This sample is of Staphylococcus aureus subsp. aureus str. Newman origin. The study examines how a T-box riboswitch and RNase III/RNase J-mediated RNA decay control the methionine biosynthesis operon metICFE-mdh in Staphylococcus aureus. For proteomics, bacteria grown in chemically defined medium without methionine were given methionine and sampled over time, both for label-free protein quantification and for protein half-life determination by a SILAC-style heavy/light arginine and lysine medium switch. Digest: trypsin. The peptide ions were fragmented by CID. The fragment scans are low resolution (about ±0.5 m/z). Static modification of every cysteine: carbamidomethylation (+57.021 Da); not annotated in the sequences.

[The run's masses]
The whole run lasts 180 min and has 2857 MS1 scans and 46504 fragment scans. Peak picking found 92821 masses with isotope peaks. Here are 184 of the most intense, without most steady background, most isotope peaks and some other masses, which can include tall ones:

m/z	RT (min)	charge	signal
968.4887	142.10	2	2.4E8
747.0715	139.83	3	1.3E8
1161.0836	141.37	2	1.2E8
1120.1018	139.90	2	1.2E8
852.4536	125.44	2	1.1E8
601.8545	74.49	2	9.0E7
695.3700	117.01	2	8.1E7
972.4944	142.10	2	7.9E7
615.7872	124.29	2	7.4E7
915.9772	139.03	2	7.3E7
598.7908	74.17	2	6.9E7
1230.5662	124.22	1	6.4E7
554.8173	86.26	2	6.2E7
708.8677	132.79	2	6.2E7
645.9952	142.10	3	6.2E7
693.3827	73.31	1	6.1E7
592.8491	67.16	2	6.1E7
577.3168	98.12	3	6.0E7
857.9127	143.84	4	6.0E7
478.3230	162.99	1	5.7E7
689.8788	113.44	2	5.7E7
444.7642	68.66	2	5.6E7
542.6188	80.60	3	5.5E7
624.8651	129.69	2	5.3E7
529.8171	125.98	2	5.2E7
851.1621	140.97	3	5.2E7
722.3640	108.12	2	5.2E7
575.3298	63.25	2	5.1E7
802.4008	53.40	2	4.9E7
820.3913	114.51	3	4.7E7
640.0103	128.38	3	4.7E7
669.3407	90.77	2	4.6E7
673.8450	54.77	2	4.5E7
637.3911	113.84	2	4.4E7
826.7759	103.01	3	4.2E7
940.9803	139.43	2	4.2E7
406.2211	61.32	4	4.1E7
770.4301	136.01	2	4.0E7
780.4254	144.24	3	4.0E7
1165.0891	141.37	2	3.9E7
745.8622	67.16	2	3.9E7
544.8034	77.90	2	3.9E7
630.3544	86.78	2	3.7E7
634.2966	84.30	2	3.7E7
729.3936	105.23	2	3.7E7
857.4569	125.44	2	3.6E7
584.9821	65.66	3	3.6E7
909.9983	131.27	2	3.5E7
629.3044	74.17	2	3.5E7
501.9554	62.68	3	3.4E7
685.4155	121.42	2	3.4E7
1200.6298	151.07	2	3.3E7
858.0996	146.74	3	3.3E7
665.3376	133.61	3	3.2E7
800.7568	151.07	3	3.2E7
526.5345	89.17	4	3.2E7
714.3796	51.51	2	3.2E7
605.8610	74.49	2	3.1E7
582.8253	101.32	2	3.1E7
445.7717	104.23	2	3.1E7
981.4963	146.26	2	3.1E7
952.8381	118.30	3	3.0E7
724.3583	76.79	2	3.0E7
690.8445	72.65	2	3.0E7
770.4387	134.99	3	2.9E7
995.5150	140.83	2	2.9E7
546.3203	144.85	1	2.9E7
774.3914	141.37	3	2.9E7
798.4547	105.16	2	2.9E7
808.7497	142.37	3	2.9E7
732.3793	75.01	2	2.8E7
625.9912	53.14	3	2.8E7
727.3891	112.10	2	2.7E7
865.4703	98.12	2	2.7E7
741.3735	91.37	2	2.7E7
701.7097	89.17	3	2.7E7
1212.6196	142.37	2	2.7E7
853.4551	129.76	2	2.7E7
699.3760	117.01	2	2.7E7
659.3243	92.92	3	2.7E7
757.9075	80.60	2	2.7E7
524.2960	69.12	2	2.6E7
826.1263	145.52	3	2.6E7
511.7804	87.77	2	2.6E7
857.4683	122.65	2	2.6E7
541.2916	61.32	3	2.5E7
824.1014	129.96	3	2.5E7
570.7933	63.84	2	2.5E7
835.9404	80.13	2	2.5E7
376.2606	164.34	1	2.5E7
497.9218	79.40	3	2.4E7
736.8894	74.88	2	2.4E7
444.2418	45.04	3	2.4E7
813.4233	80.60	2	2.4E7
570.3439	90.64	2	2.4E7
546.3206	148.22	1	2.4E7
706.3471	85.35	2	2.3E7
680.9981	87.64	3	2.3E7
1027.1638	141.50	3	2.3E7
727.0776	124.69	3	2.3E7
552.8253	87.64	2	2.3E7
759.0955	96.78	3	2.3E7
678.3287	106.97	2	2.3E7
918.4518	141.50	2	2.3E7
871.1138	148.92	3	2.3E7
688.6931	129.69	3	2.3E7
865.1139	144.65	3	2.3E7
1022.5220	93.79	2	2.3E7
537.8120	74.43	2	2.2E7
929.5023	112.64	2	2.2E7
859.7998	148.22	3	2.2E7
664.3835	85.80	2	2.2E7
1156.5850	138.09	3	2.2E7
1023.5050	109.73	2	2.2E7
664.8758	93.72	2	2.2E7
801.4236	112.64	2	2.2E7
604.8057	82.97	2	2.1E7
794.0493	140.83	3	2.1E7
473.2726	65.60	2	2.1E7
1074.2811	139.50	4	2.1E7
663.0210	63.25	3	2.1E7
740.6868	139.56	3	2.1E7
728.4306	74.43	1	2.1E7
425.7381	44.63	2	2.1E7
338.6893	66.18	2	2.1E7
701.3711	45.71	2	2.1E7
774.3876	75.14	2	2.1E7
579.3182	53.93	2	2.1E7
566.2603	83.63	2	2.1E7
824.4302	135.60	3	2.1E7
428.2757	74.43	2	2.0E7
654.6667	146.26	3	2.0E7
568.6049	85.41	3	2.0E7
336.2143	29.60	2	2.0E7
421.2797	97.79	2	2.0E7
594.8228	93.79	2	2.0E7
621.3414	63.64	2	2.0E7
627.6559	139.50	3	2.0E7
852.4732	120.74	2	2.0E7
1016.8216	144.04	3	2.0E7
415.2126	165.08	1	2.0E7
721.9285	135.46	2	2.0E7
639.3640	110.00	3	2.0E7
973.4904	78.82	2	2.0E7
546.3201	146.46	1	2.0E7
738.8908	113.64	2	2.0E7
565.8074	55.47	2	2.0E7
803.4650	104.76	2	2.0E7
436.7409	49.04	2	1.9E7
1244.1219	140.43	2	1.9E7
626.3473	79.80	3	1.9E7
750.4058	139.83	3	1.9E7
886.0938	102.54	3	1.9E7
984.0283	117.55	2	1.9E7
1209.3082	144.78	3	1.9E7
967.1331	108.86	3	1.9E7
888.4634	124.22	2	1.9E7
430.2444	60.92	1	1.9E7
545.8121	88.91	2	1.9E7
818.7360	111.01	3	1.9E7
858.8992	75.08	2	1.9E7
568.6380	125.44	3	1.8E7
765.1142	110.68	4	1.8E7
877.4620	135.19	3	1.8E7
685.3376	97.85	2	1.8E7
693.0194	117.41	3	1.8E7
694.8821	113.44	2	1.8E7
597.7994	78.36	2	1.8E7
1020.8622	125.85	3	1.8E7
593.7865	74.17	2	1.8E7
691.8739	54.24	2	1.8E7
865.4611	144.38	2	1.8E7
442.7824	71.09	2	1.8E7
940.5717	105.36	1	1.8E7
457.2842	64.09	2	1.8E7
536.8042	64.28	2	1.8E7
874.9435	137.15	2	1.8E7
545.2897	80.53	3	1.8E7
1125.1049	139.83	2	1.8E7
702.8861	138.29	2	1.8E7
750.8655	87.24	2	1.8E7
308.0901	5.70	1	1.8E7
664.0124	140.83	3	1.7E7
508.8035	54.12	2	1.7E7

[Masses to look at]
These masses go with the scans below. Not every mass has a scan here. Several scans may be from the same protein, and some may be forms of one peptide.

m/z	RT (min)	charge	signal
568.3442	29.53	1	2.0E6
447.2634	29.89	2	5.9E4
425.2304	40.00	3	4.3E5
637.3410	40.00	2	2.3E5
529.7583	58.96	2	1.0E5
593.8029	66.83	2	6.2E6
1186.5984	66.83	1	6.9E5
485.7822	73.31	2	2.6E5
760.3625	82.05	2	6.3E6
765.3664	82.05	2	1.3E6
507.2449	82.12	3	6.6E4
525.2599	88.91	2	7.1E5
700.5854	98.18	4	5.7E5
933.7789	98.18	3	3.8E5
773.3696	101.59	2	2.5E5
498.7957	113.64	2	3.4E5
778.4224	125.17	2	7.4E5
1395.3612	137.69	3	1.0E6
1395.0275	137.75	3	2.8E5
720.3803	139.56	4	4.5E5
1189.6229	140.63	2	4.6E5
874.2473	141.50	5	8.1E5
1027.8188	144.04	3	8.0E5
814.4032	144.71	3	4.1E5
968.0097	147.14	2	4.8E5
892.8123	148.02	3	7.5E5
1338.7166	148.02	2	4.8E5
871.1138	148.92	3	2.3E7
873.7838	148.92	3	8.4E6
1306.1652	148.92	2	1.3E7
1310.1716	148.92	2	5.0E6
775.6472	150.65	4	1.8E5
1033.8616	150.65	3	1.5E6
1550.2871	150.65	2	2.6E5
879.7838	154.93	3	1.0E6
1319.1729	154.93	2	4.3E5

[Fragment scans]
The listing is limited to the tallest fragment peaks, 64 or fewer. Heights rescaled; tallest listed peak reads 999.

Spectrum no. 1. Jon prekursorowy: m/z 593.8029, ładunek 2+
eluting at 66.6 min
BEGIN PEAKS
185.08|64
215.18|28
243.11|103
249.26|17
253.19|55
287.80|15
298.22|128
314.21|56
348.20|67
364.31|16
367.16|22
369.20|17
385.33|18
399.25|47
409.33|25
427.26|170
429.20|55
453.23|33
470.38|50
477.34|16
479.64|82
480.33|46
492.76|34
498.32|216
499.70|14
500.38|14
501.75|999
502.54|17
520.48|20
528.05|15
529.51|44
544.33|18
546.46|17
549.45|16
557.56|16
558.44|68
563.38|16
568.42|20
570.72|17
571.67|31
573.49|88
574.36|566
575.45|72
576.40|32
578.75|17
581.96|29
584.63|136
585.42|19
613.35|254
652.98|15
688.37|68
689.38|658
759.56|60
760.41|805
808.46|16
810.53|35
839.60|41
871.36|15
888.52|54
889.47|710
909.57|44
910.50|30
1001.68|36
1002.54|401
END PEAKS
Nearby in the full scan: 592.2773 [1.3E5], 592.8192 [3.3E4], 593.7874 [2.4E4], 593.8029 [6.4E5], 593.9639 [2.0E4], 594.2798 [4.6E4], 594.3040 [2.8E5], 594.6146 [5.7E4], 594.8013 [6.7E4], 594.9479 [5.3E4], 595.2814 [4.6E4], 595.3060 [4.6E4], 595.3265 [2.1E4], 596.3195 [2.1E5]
Identified fragments:
y2 348.20
y4 574.36
y5 689.38
y6 760.41
y7 889.47
y8 1002.54
y8++ 501.75
y9++ 558.44
b3 298.22
b4 427.26
b5 498.32
b6 613.35
b4-H2O 409.33
b5-H2O 480.33
a4 399.25
a5 470.38
p-H2O++ 584.63
y4 isotope 575.45
Proposed peptides:
* ALLEADPEYR(+10): near certain

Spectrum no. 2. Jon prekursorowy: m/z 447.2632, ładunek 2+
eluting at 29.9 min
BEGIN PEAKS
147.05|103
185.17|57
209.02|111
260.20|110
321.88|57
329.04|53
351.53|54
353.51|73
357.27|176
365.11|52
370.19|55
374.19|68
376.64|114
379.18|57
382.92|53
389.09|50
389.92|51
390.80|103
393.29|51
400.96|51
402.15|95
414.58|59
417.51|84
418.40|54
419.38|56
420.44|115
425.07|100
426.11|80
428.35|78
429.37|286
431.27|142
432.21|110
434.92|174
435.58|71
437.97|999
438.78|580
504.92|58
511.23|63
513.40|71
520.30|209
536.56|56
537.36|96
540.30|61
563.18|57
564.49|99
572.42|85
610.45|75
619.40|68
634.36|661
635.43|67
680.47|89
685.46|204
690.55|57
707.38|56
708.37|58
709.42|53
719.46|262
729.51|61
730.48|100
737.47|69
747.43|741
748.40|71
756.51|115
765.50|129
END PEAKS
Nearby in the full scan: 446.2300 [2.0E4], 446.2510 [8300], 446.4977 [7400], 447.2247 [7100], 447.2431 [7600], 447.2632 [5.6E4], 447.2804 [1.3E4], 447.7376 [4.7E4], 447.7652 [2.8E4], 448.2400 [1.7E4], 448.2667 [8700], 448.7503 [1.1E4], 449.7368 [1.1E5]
Identified fragments:
y1 147.05
y2 260.20
y4 537.36
y6 737.47
b3 357.27
b4 520.30
b5 634.36
b6 747.43
b6-H2O 729.51
b6-NH3 730.48
y6-H2O or a6 719.46
p-H2O++ 437.97
b5 isotope 635.43
b6 isotope 748.40
Proposed peptides:
* RSIYNLK: likely

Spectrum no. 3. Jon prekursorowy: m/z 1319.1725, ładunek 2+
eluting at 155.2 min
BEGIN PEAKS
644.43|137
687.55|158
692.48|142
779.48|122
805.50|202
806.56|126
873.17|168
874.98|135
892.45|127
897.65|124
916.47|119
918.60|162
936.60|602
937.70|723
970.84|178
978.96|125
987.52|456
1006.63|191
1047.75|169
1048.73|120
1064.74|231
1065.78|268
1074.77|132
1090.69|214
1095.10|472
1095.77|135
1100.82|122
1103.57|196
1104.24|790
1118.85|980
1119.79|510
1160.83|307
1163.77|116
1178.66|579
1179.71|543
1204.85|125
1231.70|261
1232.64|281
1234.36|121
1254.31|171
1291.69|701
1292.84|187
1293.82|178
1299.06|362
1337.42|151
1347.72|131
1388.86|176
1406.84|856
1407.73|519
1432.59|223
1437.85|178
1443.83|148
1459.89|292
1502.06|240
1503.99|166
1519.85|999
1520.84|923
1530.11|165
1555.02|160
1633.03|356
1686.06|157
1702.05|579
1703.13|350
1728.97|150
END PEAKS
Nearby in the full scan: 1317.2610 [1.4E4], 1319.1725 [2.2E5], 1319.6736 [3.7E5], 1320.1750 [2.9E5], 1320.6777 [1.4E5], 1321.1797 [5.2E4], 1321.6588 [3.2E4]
Identified fragments:
y6 692.48
y8 936.60
y9 1064.74
y10 1178.66
y11 1291.69
y12 1406.84
y13 1519.85
y14 1633.03
b6 805.50
b7 892.45
b9 1118.85
b10 1231.70
b12 1459.89
b14 1702.05
y8-H2O 918.60
y12-H2O 1388.86
y15-NH3 1728.97
b8-H2O 987.52
b9-H2O 1100.82
a9 1090.69
b6 isotope 806.56
b9 isotope 1119.79
y10 isotope 1179.71
y11 isotope 1292.84
y12 isotope 1407.73
y13 isotope 1520.84
b14 isotope 1703.13
Proposed peptides:
* (+26)-EYLPFESLILDLNQPFDVTETK: very likely

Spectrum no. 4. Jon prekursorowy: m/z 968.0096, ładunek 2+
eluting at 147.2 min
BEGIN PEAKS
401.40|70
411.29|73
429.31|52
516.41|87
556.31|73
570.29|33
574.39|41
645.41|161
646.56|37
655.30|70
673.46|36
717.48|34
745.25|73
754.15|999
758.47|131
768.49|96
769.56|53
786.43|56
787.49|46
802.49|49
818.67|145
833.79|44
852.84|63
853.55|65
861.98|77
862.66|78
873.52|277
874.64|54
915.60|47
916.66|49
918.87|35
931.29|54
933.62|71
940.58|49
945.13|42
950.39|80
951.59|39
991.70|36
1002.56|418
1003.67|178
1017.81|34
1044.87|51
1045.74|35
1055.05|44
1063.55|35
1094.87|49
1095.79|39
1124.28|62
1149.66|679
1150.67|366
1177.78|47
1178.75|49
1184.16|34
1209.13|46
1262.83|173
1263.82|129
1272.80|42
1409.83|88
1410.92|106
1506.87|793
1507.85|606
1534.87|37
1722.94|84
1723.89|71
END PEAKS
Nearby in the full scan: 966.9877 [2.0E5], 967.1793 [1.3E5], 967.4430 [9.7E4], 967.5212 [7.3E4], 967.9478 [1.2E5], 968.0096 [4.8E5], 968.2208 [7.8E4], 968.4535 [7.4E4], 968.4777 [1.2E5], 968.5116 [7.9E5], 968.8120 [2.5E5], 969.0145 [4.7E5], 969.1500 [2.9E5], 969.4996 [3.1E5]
Identified fragments:
y4 516.41
y5 645.41
y6 758.47
y7 873.52
y8 1002.56
y9 1149.66
y10 1262.83
y11 1409.83
y12 1506.87
y12++ 754.15
y13++ 818.67
y14 1722.94
y14++ 861.98
b4 429.31
b6 673.46
b7 786.43
b8 933.62
b10 1177.78
b13 1534.87
b4-H2O 411.29
b7-H2O 768.49
b8-H2O 915.60
b11-H2O 1272.80
y5 isotope 646.56
b7-H2O isotope 769.56
y7 isotope 874.64
y8 isotope 1003.67
y9 isotope 1150.67
y10 isotope 1263.82
y12 isotope 1507.85
y14 isotope 1723.89
Proposed peptides:
* VLSEPFLFEDIEDILR: near certain

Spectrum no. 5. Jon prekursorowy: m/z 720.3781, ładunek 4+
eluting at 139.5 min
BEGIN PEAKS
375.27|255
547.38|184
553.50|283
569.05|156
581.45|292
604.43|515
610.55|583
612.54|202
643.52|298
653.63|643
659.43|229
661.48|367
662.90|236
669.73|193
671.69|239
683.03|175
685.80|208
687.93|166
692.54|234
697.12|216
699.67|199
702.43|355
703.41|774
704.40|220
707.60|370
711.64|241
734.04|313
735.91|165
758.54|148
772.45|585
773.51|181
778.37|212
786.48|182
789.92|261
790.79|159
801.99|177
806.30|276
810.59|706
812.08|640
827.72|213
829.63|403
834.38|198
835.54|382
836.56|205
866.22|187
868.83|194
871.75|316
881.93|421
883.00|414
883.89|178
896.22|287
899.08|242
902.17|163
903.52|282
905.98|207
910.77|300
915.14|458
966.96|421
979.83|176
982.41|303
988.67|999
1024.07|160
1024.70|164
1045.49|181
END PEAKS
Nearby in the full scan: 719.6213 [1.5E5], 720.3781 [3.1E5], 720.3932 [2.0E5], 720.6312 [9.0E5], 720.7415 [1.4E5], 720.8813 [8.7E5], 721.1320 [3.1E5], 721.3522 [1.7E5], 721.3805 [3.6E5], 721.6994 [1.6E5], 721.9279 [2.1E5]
Identified fragments:
y3 375.27
y5 547.38
y6 661.48
y8 903.52
b5 553.50
b9 1024.70
b12++ 669.73
b13++ 734.04
b16++ 915.14
b16+++ 610.55
b17++ 988.67
b21+++ 812.08
b22+++ 835.54
b15++ or y15++ 871.75
Proposed peptides:
* IVPKDERDALVTEFQSFLENTATVR: toss-up
* LVPKDERDALVTEFQSFLENTATVR: toss-up

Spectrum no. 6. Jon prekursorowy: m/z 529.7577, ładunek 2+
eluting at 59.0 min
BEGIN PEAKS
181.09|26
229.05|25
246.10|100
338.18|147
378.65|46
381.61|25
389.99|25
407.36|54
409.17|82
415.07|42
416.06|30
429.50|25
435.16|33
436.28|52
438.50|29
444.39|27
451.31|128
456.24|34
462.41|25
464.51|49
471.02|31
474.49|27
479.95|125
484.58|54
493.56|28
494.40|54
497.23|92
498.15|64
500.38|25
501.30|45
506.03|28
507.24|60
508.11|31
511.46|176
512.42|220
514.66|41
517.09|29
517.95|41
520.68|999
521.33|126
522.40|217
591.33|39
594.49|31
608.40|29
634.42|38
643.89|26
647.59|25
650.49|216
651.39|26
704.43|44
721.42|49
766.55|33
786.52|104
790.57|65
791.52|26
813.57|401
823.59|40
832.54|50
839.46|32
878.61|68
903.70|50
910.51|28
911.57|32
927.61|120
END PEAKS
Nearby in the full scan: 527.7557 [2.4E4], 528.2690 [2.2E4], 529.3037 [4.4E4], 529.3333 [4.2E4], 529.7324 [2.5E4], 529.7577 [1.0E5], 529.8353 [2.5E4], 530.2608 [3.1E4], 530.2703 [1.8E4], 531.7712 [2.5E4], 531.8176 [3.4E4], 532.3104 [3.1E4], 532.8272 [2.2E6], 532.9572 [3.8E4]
Identified fragments:
y2 338.18
y3 451.31
y4 522.40
y5 650.49
y6 813.57
y7 927.61
b2 246.10
b3 409.17
b5 608.40
b6 721.42
y7-NH3 910.51
b2-NH3 229.05
b5-NH3 591.33
b6-NH3 704.43
p-H2O++ 520.68
y5 isotope 651.39
Proposed peptides:
* MNYQALYR: near certain

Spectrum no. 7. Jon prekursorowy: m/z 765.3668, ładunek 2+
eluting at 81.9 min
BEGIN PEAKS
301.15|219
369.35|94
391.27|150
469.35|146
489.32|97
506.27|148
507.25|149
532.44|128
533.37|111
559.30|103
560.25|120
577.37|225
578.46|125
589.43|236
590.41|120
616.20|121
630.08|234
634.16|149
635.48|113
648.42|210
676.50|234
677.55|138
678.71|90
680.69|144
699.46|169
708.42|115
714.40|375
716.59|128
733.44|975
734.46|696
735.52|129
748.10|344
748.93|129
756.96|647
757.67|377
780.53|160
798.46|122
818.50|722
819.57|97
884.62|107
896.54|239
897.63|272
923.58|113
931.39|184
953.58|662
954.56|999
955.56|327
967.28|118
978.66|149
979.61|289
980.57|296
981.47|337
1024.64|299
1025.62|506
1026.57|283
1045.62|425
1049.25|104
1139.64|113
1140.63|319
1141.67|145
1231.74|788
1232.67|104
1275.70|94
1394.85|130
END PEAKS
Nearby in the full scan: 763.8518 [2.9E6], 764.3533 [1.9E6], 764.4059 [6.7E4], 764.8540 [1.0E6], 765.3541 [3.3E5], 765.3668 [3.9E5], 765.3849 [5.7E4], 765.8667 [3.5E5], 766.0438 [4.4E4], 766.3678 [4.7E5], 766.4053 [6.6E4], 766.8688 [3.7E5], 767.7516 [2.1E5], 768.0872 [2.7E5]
Identified fragments:
y3 369.35
y4 532.44
y5 589.43
y6 676.50
y7 733.44
y8 896.54
y9 953.58
y10 1024.64
y11 1139.64
b4 391.27
b5 506.27
b6 577.37
b6-H2O 559.30
b10-H2O 923.58
b11-H2O 980.57
y5 isotope 590.41
Proposed peptides:
* VGSFDAGYGSGYLAR(+10): near certain

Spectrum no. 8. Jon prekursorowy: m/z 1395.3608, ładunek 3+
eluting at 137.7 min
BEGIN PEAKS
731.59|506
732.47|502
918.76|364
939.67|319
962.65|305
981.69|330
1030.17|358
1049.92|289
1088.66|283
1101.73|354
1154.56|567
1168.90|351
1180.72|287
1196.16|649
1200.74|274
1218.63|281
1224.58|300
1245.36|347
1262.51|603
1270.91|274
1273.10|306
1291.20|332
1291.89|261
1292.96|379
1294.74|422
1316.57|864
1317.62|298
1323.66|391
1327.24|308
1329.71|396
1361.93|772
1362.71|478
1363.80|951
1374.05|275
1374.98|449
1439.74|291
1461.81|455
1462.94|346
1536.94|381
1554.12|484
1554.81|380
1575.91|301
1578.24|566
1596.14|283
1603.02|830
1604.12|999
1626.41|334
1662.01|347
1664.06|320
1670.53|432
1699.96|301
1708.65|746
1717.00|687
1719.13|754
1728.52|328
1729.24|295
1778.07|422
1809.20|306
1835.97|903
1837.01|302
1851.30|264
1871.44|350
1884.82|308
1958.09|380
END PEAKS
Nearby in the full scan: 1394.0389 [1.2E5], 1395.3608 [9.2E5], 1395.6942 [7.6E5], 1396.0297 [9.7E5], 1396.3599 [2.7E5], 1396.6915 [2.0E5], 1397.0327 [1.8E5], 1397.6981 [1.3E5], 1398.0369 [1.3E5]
Identified fragments:
y5 731.59
y11 1361.93
y14 1662.01
b14 1554.12
b21++ 1168.90
b10-H2O 1049.92
b12-H2O 1291.89
Proposed peptides:
* VTNSITHNISQNEDKISQVVQWSNVAMEIADKWQNR via the M+1 peak: long shot
* VTNSITHNISQNEDKISQVVQWSNVAMEIADKWQN(deam)R: long shot
* VTNSITHNISQN(deam)EDKISQVVQWSNVAMEIADKWQNR: long shot

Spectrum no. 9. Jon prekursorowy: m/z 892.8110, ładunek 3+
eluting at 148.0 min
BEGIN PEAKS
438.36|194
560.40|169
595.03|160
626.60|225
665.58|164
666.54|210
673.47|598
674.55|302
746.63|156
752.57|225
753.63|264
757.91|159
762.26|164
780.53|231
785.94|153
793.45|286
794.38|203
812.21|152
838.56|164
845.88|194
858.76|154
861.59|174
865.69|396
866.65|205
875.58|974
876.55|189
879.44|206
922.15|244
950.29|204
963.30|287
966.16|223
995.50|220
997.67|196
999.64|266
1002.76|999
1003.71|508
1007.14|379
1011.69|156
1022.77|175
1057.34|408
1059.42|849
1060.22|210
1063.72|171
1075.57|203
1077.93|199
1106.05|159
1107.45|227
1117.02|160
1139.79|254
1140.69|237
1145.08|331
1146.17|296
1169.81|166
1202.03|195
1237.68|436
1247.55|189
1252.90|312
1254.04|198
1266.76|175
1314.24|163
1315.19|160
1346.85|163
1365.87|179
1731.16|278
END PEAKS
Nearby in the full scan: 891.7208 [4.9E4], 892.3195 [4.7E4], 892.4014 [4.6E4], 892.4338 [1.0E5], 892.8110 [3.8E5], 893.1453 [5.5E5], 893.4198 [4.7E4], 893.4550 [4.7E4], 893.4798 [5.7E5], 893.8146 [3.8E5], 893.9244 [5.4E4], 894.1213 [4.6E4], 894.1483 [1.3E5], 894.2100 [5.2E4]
Identified fragments:
y6 665.58
y7 752.57
y8 865.69
y18++ 1002.76
y19++ 1059.42
b5 560.40
b6 673.47
b17++ 963.30
b19++ 1063.72
b20++ 1145.08
b21++ 1202.03
b11-H2O 1266.76
b18-H2O++ 997.67
b6 isotope 674.55
y8 isotope 866.65
Proposed peptides:
* IADFLIPTYSYVSVIELSNYLAGK: very likely

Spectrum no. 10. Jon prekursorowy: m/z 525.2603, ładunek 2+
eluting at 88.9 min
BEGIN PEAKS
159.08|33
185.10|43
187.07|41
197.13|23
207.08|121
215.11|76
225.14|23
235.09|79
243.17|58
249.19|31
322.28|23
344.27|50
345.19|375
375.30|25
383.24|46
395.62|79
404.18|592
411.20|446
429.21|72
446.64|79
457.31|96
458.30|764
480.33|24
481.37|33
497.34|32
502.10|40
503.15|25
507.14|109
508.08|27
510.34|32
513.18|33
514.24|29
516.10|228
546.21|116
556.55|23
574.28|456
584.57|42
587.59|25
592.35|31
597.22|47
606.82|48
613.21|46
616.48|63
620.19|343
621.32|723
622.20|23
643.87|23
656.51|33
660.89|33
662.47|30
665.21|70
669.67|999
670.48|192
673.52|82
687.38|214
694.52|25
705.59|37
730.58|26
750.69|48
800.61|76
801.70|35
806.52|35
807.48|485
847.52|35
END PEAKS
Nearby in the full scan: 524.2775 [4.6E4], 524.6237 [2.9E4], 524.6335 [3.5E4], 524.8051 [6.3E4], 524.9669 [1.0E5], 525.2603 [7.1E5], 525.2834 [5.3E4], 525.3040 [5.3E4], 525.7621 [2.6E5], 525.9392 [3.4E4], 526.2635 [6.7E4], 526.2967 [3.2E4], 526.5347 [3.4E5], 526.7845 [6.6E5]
Identified fragments:
y1 185.10
y2 345.19
y3 458.30
y4 621.32
y5 807.48
y5++ 404.18
b2 243.17
b3 429.21
b4 592.35
b2-H2O 225.14
b3-H2O 411.20
b4-H2O 574.28
b5-H2O 687.38
a2 215.11
p-H2O++ 516.10
imm(W) 159.08
y4 isotope 622.20
Proposed peptides:
* EIWYLCR(+10): near certain

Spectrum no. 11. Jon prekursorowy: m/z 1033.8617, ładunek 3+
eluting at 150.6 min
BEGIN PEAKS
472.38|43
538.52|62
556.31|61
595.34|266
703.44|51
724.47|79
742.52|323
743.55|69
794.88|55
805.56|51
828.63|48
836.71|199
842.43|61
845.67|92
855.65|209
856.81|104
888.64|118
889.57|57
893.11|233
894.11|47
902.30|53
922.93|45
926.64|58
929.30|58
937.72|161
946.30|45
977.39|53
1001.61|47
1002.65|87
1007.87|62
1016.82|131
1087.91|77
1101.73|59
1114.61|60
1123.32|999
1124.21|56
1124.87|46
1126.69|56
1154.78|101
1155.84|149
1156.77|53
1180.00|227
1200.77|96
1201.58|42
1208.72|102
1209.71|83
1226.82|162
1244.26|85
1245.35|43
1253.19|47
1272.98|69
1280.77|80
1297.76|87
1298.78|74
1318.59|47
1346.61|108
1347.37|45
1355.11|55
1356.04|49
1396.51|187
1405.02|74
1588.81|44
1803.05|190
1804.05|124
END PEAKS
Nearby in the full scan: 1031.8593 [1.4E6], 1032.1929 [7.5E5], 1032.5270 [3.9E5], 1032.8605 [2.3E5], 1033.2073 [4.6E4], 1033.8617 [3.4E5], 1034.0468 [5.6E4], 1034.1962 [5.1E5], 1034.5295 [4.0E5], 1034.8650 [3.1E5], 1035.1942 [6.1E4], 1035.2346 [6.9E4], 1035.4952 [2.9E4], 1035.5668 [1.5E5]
Identified fragments:
y5 538.52
y6 595.34
y7 742.52
y8 855.65
y9 926.64
y11 1155.84
y12 1226.82
y13 1297.76
y28++ 1405.02
b10 888.64
b11 1002.65
b12 1101.73
b13 1200.77
b16 1588.81
b17++ 845.67
b18 1803.05
b18++ 902.30
b19++ 937.72
b22++ 1087.91
b23++ 1123.32
b24++ 1180.00
b25++ 1253.19
b28++ 1396.51
y7-H2O 724.47
y12-H2O 1208.72
y13-NH3 1280.77
b17-H2O++ 836.71
b18-H2O++ 893.11
b25-H2O++ 1244.26
y7 isotope 743.55
y8 isotope 856.81
b10 isotope 889.57
y11 isotope 1156.77
b13 isotope 1201.58
y13 isotope 1298.78
b18 isotope 1804.05
Proposed peptides:
* GYAVGGGNVLNVVCDLTIAADNAIFGQTGPK(+8): near certain

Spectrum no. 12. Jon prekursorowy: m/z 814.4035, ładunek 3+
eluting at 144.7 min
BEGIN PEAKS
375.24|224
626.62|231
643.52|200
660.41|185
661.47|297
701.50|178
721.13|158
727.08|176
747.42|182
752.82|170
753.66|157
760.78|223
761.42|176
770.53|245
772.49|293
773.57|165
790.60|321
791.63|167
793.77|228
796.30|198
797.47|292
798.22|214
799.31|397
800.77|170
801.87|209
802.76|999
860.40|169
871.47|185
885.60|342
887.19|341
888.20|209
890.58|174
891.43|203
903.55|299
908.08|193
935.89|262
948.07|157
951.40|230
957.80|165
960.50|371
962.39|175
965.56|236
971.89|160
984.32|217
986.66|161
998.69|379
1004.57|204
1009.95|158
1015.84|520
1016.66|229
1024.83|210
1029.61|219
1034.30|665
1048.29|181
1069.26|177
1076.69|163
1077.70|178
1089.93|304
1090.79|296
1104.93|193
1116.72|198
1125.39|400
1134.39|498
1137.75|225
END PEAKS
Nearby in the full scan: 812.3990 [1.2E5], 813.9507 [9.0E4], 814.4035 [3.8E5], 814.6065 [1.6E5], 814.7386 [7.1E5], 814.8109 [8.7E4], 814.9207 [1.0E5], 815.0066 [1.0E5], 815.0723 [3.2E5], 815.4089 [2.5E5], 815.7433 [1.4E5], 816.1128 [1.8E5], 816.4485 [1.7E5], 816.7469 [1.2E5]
Identified fragments:
y3 375.24
y6 661.47
y7 790.60
y8 903.55
y10 1137.75
y15++ 871.47
b7 799.31
b9 1029.61
b16++ 948.07
b17++ 998.69
b18++ 1034.30
b20++ 1134.39
y7-H2O 772.49
b20-H2O++ 1125.39
y7-H2O isotope 773.57
y7 isotope 791.63
Proposed peptides:
* DERDALVTEFQSFLENTATVR: near certain

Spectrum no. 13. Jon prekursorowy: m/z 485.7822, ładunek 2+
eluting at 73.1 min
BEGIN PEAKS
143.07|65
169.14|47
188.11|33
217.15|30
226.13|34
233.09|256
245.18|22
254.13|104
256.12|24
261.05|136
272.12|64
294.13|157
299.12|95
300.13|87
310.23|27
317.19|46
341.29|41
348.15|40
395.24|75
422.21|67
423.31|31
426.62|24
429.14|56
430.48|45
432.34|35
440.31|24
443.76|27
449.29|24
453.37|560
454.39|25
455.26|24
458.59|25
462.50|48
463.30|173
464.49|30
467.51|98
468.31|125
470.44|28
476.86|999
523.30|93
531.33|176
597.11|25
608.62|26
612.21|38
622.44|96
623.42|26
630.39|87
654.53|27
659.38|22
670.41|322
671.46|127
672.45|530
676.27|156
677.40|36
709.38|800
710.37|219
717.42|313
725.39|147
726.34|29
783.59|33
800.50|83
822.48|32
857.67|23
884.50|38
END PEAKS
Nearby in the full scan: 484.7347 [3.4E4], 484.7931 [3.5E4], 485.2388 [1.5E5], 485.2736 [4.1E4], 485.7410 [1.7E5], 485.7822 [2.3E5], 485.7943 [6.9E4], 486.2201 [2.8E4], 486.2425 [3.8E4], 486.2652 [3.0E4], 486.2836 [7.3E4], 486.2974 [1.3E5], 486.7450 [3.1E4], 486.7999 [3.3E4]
Identified fragments: none
Proposed peptides: none found

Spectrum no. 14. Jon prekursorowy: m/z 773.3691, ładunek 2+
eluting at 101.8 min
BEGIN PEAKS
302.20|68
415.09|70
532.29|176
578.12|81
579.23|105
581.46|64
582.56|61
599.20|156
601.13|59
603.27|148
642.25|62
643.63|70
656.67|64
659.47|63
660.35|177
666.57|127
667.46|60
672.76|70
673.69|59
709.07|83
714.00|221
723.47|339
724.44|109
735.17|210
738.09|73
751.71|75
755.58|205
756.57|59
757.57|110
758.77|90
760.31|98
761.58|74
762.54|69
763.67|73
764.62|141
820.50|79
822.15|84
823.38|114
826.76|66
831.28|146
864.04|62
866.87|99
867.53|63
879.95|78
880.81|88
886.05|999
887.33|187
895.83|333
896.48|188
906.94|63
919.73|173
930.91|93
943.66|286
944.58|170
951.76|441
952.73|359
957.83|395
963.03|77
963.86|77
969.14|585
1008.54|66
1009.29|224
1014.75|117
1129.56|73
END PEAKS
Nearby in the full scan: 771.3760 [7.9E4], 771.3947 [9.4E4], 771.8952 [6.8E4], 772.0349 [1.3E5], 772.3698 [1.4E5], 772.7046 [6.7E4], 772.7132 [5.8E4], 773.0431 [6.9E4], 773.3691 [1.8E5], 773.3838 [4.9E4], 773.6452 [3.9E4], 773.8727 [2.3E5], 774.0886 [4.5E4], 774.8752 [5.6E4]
Identified fragments:
y5 579.23
y6 666.57
y7 723.47
y9 943.66
y10 1014.75
y11 1129.56
b5 532.29
b6 603.27
b7 660.35
b8 823.38
b7-H2O 642.25
p-H2O++ 764.62
y6 isotope 667.46
y7 isotope 724.44
y9 isotope 944.58
Proposed peptides:
* (+26)-VGSFDAGYGSGYLAR: very likely

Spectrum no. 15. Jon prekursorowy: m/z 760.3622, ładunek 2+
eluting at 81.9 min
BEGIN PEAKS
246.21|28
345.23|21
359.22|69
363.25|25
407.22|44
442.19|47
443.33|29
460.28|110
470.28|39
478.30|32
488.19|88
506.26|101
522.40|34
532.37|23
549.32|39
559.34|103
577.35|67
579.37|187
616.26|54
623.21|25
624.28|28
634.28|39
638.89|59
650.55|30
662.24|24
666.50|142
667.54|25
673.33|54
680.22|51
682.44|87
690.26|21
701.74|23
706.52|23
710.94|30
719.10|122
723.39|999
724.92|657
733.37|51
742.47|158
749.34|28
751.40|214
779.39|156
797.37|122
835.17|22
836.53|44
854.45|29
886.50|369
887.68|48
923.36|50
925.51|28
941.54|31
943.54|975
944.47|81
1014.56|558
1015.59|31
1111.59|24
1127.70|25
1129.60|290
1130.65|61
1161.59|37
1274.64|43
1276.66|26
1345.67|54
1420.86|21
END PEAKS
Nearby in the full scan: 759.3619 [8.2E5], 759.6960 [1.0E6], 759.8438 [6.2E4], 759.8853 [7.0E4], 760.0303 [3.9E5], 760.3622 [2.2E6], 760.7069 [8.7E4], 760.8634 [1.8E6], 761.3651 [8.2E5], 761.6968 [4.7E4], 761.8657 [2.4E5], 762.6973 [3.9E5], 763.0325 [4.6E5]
Compared with scan 7, this peptide measures about 10.01 Da lighter. The peaks in common include that scan's b5 and b6. Moved by the same mass: that scan's y3 to 359.22, y4 to 522.40, y5 to 579.37, y6 to 666.50, y7 to 723.39.
Identified fragments:
y2 246.21
y3 359.22
y4 522.40
y5 579.37
y6 666.50
y7 723.39
y8 886.50
y9 943.54
y10 1014.56
y11 1129.60
y12 1276.66
y12++ 638.89
y13++ 682.44
y14++ 710.94
b5 506.26
b6 577.35
b7 634.28
b8 797.37
b9 854.45
b10 941.54
b12 1161.59
b13 1274.64
y9-H2O 925.51
y11-H2O 1111.59
b5-H2O 488.19
b6-H2O 559.34
b7-H2O 616.26
b8-H2O 779.39
b9-H2O 836.53
b10-H2O 923.36
a4 363.25
a5 478.30
a6 549.32
p-H2O++ 751.40
y6 isotope 667.54
y8 isotope 887.68
y9 isotope 944.47
y10 isotope 1015.59
y11 isotope 1130.65
Proposed peptides:
* VGSFDAGYGSGYLAR: near certain

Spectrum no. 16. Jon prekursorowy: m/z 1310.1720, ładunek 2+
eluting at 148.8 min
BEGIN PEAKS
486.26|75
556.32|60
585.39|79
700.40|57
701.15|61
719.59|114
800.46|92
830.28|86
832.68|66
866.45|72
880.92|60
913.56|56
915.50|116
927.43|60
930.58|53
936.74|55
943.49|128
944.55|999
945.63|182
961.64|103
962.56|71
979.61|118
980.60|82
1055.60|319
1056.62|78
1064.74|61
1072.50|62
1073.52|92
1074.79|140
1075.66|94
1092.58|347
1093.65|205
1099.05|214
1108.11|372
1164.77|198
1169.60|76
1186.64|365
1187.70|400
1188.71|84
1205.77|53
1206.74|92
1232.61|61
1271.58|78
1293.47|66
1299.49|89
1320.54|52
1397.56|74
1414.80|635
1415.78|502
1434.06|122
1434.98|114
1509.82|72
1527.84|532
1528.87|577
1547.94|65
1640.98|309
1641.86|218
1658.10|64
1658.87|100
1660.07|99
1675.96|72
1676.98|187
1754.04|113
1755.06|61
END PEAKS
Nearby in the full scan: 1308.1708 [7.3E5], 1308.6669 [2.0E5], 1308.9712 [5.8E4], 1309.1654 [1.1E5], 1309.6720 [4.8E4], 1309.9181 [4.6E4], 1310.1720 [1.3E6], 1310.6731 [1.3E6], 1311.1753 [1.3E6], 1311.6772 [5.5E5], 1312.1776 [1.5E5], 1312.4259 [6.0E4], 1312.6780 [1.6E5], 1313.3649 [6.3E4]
Identified fragments:
y5 585.39
y6 700.40
y8 944.55
y9 1072.50
y10 1186.64
y12 1414.80
y13 1527.84
y14 1640.98
y15 1754.04
b7 866.45
b8 979.61
b9 1092.58
b10 1205.77
b13 1547.94
b14 1675.96
y9-NH3 1055.60
y10-NH3 1169.60
y13-H2O 1509.82
b8-H2O 961.64
b10-H2O 1187.70
b14-NH3 1658.87
a9 1064.74
y8 isotope 945.63
b8 isotope 980.60
y9-NH3 isotope 1056.62
b9 isotope 1093.65
b10-H2O isotope 1188.71
y12 isotope 1415.78
y13 isotope 1528.87
y14 isotope 1641.86
b14-NH3 isotope 1660.07
Proposed peptides:
* EYLPFESLILDLNQPFDVTETK(+8): near certain

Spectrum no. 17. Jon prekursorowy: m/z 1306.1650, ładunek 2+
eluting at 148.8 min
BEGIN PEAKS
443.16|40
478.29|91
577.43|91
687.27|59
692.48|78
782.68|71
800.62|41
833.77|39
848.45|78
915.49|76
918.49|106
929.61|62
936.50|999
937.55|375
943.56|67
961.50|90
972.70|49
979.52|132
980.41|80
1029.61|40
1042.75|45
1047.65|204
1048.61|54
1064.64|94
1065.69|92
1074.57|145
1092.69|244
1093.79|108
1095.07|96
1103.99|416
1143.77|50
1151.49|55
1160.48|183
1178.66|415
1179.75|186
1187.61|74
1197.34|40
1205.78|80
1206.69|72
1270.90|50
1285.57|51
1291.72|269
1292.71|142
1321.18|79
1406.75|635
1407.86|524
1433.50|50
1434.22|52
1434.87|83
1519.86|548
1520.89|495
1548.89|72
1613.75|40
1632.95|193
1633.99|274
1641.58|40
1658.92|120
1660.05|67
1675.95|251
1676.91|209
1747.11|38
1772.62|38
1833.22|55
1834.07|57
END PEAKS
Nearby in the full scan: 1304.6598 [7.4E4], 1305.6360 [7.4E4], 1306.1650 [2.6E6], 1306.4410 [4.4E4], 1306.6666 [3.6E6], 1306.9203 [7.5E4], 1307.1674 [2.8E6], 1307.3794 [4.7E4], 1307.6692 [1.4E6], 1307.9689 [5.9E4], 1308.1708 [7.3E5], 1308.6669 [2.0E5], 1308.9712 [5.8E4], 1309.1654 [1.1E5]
Against scan 16, this peptide measures about 8.01 Da lighter. The peaks in common include that scan's b8, b9, b10 and b14. Shifted by that mass: that scan's y5 to 577.43, y6 to 692.48, y8 to 936.50, y9 to 1064.64, y10 to 1178.66.
Identified fragments:
y4 478.29
y5 577.43
y6 692.48
y8 936.50
y9 1064.64
y10 1178.66
y11 1291.72
y12 1406.75
y13 1519.86
y14 1632.95
y19++ 1103.99
y20++ 1160.48
b8 979.52
b9 1092.69
b10 1205.78
b14 1675.95
y8-H2O 918.49
y9-NH3 1047.65
y17-H2O++ 972.70
b7-H2O 848.45
b8-H2O 961.50
b9-H2O 1074.57
b10-H2O 1187.61
b14-NH3 1658.92
y8 isotope 937.55
b8 isotope 980.41
y9-NH3 isotope 1048.61
b9 isotope 1093.79
y10 isotope 1179.75
b10 isotope 1206.69
y11 isotope 1292.71
y12 isotope 1407.86
y13 isotope 1520.89
b14-NH3 isotope 1660.05
b14 isotope 1676.91
Proposed peptides:
* EYLPFESLILDLNQPFDVTETK: near certain

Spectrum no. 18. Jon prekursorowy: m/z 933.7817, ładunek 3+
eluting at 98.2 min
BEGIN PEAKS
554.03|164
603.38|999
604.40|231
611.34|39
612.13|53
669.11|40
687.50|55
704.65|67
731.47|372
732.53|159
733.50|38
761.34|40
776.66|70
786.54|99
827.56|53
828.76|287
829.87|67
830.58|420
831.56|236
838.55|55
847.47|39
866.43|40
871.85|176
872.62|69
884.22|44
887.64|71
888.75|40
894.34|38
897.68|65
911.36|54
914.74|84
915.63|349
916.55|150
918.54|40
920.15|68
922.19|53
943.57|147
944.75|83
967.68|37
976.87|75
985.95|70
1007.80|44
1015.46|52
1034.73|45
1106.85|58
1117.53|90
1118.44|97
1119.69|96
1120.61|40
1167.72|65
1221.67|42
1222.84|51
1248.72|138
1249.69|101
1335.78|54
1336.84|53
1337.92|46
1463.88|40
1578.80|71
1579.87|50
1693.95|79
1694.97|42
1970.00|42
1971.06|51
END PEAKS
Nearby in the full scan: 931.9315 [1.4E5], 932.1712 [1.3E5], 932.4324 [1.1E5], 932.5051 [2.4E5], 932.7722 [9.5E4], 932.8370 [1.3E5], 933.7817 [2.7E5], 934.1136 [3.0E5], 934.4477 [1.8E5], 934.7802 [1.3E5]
Identified fragments:
y5 603.38
y6 731.47
y7 830.58
y9 1106.85
y9++ 554.03
y12++ 704.65
y14++ 776.66
y16++ 914.74
y18++ 1007.80
y23+++ 871.85
b6 687.50
b7 786.54
b8 915.63
b11 1248.72
b12 1335.78
b14 1463.88
b15 1578.80
b16 1693.95
b16++ 847.47
b18 1970.00
b8-H2O 897.68
b16-H2O++ 838.55
b17-H2O++ 920.15
y5 isotope 604.40
y7 isotope 831.56
b8 isotope 916.55
b11 isotope 1249.69
b15 isotope 1579.87
b16 isotope 1694.97
b18 isotope 1971.06
Proposed peptides:
* GEETNRVEGFESGADDYIVKPFSPR: near certain

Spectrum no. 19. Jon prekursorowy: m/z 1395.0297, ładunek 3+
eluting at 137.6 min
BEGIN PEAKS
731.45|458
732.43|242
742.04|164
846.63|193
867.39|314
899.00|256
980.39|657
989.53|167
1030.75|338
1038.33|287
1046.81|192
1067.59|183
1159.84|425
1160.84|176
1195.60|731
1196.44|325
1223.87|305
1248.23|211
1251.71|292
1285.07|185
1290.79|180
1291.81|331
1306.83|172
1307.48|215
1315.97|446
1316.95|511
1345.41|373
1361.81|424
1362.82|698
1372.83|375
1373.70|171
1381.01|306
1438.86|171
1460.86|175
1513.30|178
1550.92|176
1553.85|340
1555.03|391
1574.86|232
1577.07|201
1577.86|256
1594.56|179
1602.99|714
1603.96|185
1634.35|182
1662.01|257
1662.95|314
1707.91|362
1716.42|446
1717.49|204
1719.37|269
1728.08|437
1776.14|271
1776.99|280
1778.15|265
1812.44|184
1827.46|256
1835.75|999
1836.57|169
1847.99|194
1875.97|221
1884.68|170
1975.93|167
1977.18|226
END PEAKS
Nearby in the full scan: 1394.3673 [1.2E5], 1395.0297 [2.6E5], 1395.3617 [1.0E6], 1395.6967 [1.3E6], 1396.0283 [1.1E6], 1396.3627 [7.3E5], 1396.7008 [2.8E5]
Identified fragments:
y5 731.45
y6 846.63
y8 1030.75
y9 1159.84
y10 1290.79
y11 1361.81
y12 1460.86
y13 1574.86
y14 1662.01
y15 1847.99
y16 1975.93
y17++ 1038.33
y21++ 1251.71
y22++ 1315.97
y31+++ 1223.87
b8 867.39
b9 980.39
b10 1067.59
b13 1438.86
b14 1553.85
y22-H2O++ 1306.83
b12-H2O 1291.81
y5 isotope 732.43
y9 isotope 1160.84
b14 isotope 1555.03
y14 isotope 1662.95
Proposed peptides:
* VTNSITHNISQNEDKISQVVQWSNVAMEIADKWQNR: near certain

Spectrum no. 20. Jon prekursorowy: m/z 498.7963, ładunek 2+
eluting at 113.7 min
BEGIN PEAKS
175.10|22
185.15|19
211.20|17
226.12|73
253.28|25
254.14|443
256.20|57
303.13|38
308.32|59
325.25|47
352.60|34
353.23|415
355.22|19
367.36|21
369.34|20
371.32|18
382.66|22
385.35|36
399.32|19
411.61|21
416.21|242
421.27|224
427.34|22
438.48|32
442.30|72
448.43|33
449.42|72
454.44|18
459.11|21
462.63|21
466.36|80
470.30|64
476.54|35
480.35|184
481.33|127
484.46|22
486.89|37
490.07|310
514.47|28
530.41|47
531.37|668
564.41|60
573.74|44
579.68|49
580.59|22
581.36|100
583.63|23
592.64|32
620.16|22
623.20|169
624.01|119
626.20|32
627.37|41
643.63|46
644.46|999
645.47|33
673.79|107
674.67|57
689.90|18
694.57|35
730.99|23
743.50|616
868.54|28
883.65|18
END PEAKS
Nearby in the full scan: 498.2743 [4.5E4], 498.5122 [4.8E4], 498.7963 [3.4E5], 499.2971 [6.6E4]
Identified fragments: none
Proposed peptides: unidentified

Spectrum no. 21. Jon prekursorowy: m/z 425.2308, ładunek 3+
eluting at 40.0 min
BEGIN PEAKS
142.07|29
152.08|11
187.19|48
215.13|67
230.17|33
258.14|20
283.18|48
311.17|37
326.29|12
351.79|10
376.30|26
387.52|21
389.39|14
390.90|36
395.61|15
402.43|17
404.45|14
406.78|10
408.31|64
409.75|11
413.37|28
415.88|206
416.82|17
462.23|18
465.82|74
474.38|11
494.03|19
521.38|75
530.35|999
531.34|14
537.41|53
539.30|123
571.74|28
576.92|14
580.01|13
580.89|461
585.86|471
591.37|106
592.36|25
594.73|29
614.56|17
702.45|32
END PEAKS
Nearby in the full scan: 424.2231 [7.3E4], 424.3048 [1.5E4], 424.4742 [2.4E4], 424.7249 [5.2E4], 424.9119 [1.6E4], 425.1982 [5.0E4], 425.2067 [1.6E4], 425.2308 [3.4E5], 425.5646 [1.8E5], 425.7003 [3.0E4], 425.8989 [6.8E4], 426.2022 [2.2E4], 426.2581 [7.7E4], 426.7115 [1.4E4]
Identified fragments:
y6 702.45
y7++ 408.31
y8++ 465.82
y9++ 530.35
y10++ 580.89
b2 215.13
a2 187.19
Proposed peptides:
* LTEDIQGKVDR: near certain

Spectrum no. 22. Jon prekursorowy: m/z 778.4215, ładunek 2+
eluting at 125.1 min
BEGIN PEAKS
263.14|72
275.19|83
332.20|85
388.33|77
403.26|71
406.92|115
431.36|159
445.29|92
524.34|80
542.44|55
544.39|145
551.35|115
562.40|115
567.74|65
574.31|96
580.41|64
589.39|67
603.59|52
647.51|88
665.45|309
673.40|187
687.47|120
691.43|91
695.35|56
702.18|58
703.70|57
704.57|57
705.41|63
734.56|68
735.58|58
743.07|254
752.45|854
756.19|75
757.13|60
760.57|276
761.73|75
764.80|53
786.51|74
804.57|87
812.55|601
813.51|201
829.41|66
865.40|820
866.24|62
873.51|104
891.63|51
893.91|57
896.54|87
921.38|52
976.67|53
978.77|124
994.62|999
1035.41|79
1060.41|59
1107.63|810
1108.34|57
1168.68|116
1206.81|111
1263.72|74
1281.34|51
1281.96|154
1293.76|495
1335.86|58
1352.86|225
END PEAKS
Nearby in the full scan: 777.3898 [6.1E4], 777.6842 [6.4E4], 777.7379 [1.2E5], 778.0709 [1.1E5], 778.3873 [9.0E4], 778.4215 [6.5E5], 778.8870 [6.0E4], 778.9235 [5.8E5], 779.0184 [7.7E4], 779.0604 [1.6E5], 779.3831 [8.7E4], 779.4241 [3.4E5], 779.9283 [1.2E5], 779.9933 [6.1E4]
Relative to scan 9, this peptide measures about 1120.58 Da lighter. The peaks in common include that scan's y6, y7 and y8.
Identified fragments:
y3 275.19
y4 388.33
y5 551.35
y6 665.45
y7 752.45
y8 865.40
y9 994.62
y10 1107.63
y11 1206.81
y12 1293.76
b2 263.14
b5 562.40
b6 691.43
b7 804.57
b8 891.63
b10 1168.68
b12 1352.86
y7-H2O 734.56
y9-H2O 976.67
b3-H2O 332.20
b4-H2O 431.36
b5-H2O 544.39
b6-H2O 673.40
b7-H2O 786.51
b8-H2O 873.51
b11-H2O 1263.72
b12-NH3 1335.86
y12++ or y6-H2O 647.51
y8 isotope 866.24
Proposed peptides:
* YVSVIELSNYLAGK: near certain

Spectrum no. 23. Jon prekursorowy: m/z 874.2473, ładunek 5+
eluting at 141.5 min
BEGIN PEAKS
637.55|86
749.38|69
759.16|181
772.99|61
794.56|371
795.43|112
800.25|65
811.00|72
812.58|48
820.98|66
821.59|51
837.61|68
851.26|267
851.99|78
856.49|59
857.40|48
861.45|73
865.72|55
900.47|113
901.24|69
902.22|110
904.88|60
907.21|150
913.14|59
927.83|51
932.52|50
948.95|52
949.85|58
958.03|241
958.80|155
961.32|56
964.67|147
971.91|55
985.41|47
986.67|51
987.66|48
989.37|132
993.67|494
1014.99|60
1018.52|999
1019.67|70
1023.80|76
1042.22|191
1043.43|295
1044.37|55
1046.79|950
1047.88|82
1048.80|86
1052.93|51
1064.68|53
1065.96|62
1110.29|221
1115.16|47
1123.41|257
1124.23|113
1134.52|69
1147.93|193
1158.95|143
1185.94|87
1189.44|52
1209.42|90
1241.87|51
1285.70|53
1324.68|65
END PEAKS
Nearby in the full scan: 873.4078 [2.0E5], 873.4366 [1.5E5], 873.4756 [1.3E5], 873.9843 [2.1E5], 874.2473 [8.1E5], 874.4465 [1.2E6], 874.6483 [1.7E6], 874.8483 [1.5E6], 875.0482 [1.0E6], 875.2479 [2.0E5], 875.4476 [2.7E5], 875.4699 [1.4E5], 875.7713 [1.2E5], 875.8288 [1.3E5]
Identified fragments:
y11++ 637.55
y13++ 759.16
y14++ 794.56
y15++ 851.26
y16++ 900.47
y17++ 958.03
y20++ 1123.41
y21++ 1158.95
y31+++ 1147.93
Proposed peptides:
* GQIVDETALIDALDNKEILACGLDVLANEPIDHTHPLMGR: very likely

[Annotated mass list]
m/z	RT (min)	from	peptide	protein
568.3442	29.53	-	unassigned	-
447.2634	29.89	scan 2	RSIYNLK (uncertain)	-
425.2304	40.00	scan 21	LTEDIQGKVDR	SAV1739
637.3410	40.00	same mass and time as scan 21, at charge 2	LTEDIQGKVDR	SAV1739
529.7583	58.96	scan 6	MNYQALYR	dnaX
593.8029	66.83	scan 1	ALLEADPEYR(+10)	rpsI
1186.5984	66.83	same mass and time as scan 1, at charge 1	ALLEADPEYR(+10)	rpsI
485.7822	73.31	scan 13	unassigned	-
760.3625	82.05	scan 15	VGSFDAGYGSGYLAR	menB
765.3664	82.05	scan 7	VGSFDAGYGSGYLAR(+10)	menB
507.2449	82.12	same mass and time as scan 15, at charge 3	VGSFDAGYGSGYLAR	menB
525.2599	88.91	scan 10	EIWYLCR(+10)	menB
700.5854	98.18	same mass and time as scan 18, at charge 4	GEETNRVEGFESGADDYIVKPFSPR	srrA
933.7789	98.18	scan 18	GEETNRVEGFESGADDYIVKPFSPR	srrA
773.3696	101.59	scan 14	(+26)-VGSFDAGYGSGYLAR	menB
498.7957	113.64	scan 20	unassigned	-
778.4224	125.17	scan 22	YVSVIELSNYLAGK	chdC
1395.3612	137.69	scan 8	VTNSITHNISQNEDKISQVVQWSNVAMEIADKWQNR via the M+1 peak (only a guess)	SAV1739, if the peptide is right
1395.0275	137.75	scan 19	VTNSITHNISQNEDKISQVVQWSNVAMEIADKWQNR	SAV1739
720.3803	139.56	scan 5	IVPKDERDALVTEFQSFLENTATVR (I or L uncertain)	chdC
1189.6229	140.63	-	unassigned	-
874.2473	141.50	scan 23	GQIVDETALIDALDNKEILACGLDVLANEPIDHTHPLMGR	D-isomer specific 2-hydroxyacid dehydrogenase (A0A0H3KBQ5)
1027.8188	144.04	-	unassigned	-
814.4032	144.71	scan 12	DERDALVTEFQSFLENTATVR	chdC
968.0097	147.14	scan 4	VLSEPFLFEDIEDILR	SAV2204
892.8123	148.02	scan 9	IADFLIPTYSYVSVIELSNYLAGK	chdC
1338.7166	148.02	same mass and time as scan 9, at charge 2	IADFLIPTYSYVSVIELSNYLAGK	chdC
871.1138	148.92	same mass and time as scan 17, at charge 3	EYLPFESLILDLNQPFDVTETK	rpsI
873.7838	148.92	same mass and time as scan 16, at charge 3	EYLPFESLILDLNQPFDVTETK(+8)	rpsI
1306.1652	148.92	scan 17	EYLPFESLILDLNQPFDVTETK	rpsI
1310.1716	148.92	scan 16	EYLPFESLILDLNQPFDVTETK(+8)	rpsI
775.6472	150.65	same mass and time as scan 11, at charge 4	GYAVGGGNVLNVVCDLTIAADNAIFGQTGPK(+8)	menB
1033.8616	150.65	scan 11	GYAVGGGNVLNVVCDLTIAADNAIFGQTGPK(+8)	menB
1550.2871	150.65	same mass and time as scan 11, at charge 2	GYAVGGGNVLNVVCDLTIAADNAIFGQTGPK(+8)	menB
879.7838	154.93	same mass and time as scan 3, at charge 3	(+26)-EYLPFESLILDLNQPFDVTETK	rpsI
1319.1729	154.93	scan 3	(+26)-EYLPFESLILDLNQPFDVTETK	rpsI

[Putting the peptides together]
- Scans 1, 3, 16 and 17: 2 peptides of Small ribosomal subunit protein uS9 (rpsI, A6QJ59). These scans cover residues 37-58 and 86-95 of its 130 residues.
- Scans 5, 9, 12 and 22: 4 peptides of Coproheme decarboxylase (chdC, A6QEP0). These scans cover residues 27-51 and 94-117 of its 250 residues.
- Scans 7, 10, 11, 14 and 15: 3 peptides of 1,4-dihydroxy-2-naphthoyl-CoA synthase (menB, Q99V48). These scans cover residues 116-161 and 170-176 of its 273 residues.
- Scans 19 and 21: 2 peptides of UPF0478 protein SAV1739 (SAV1739, Q99TC5). These scans cover residues 65-75 and 100-135 of its 163 residues. Scan 8 may belong here too.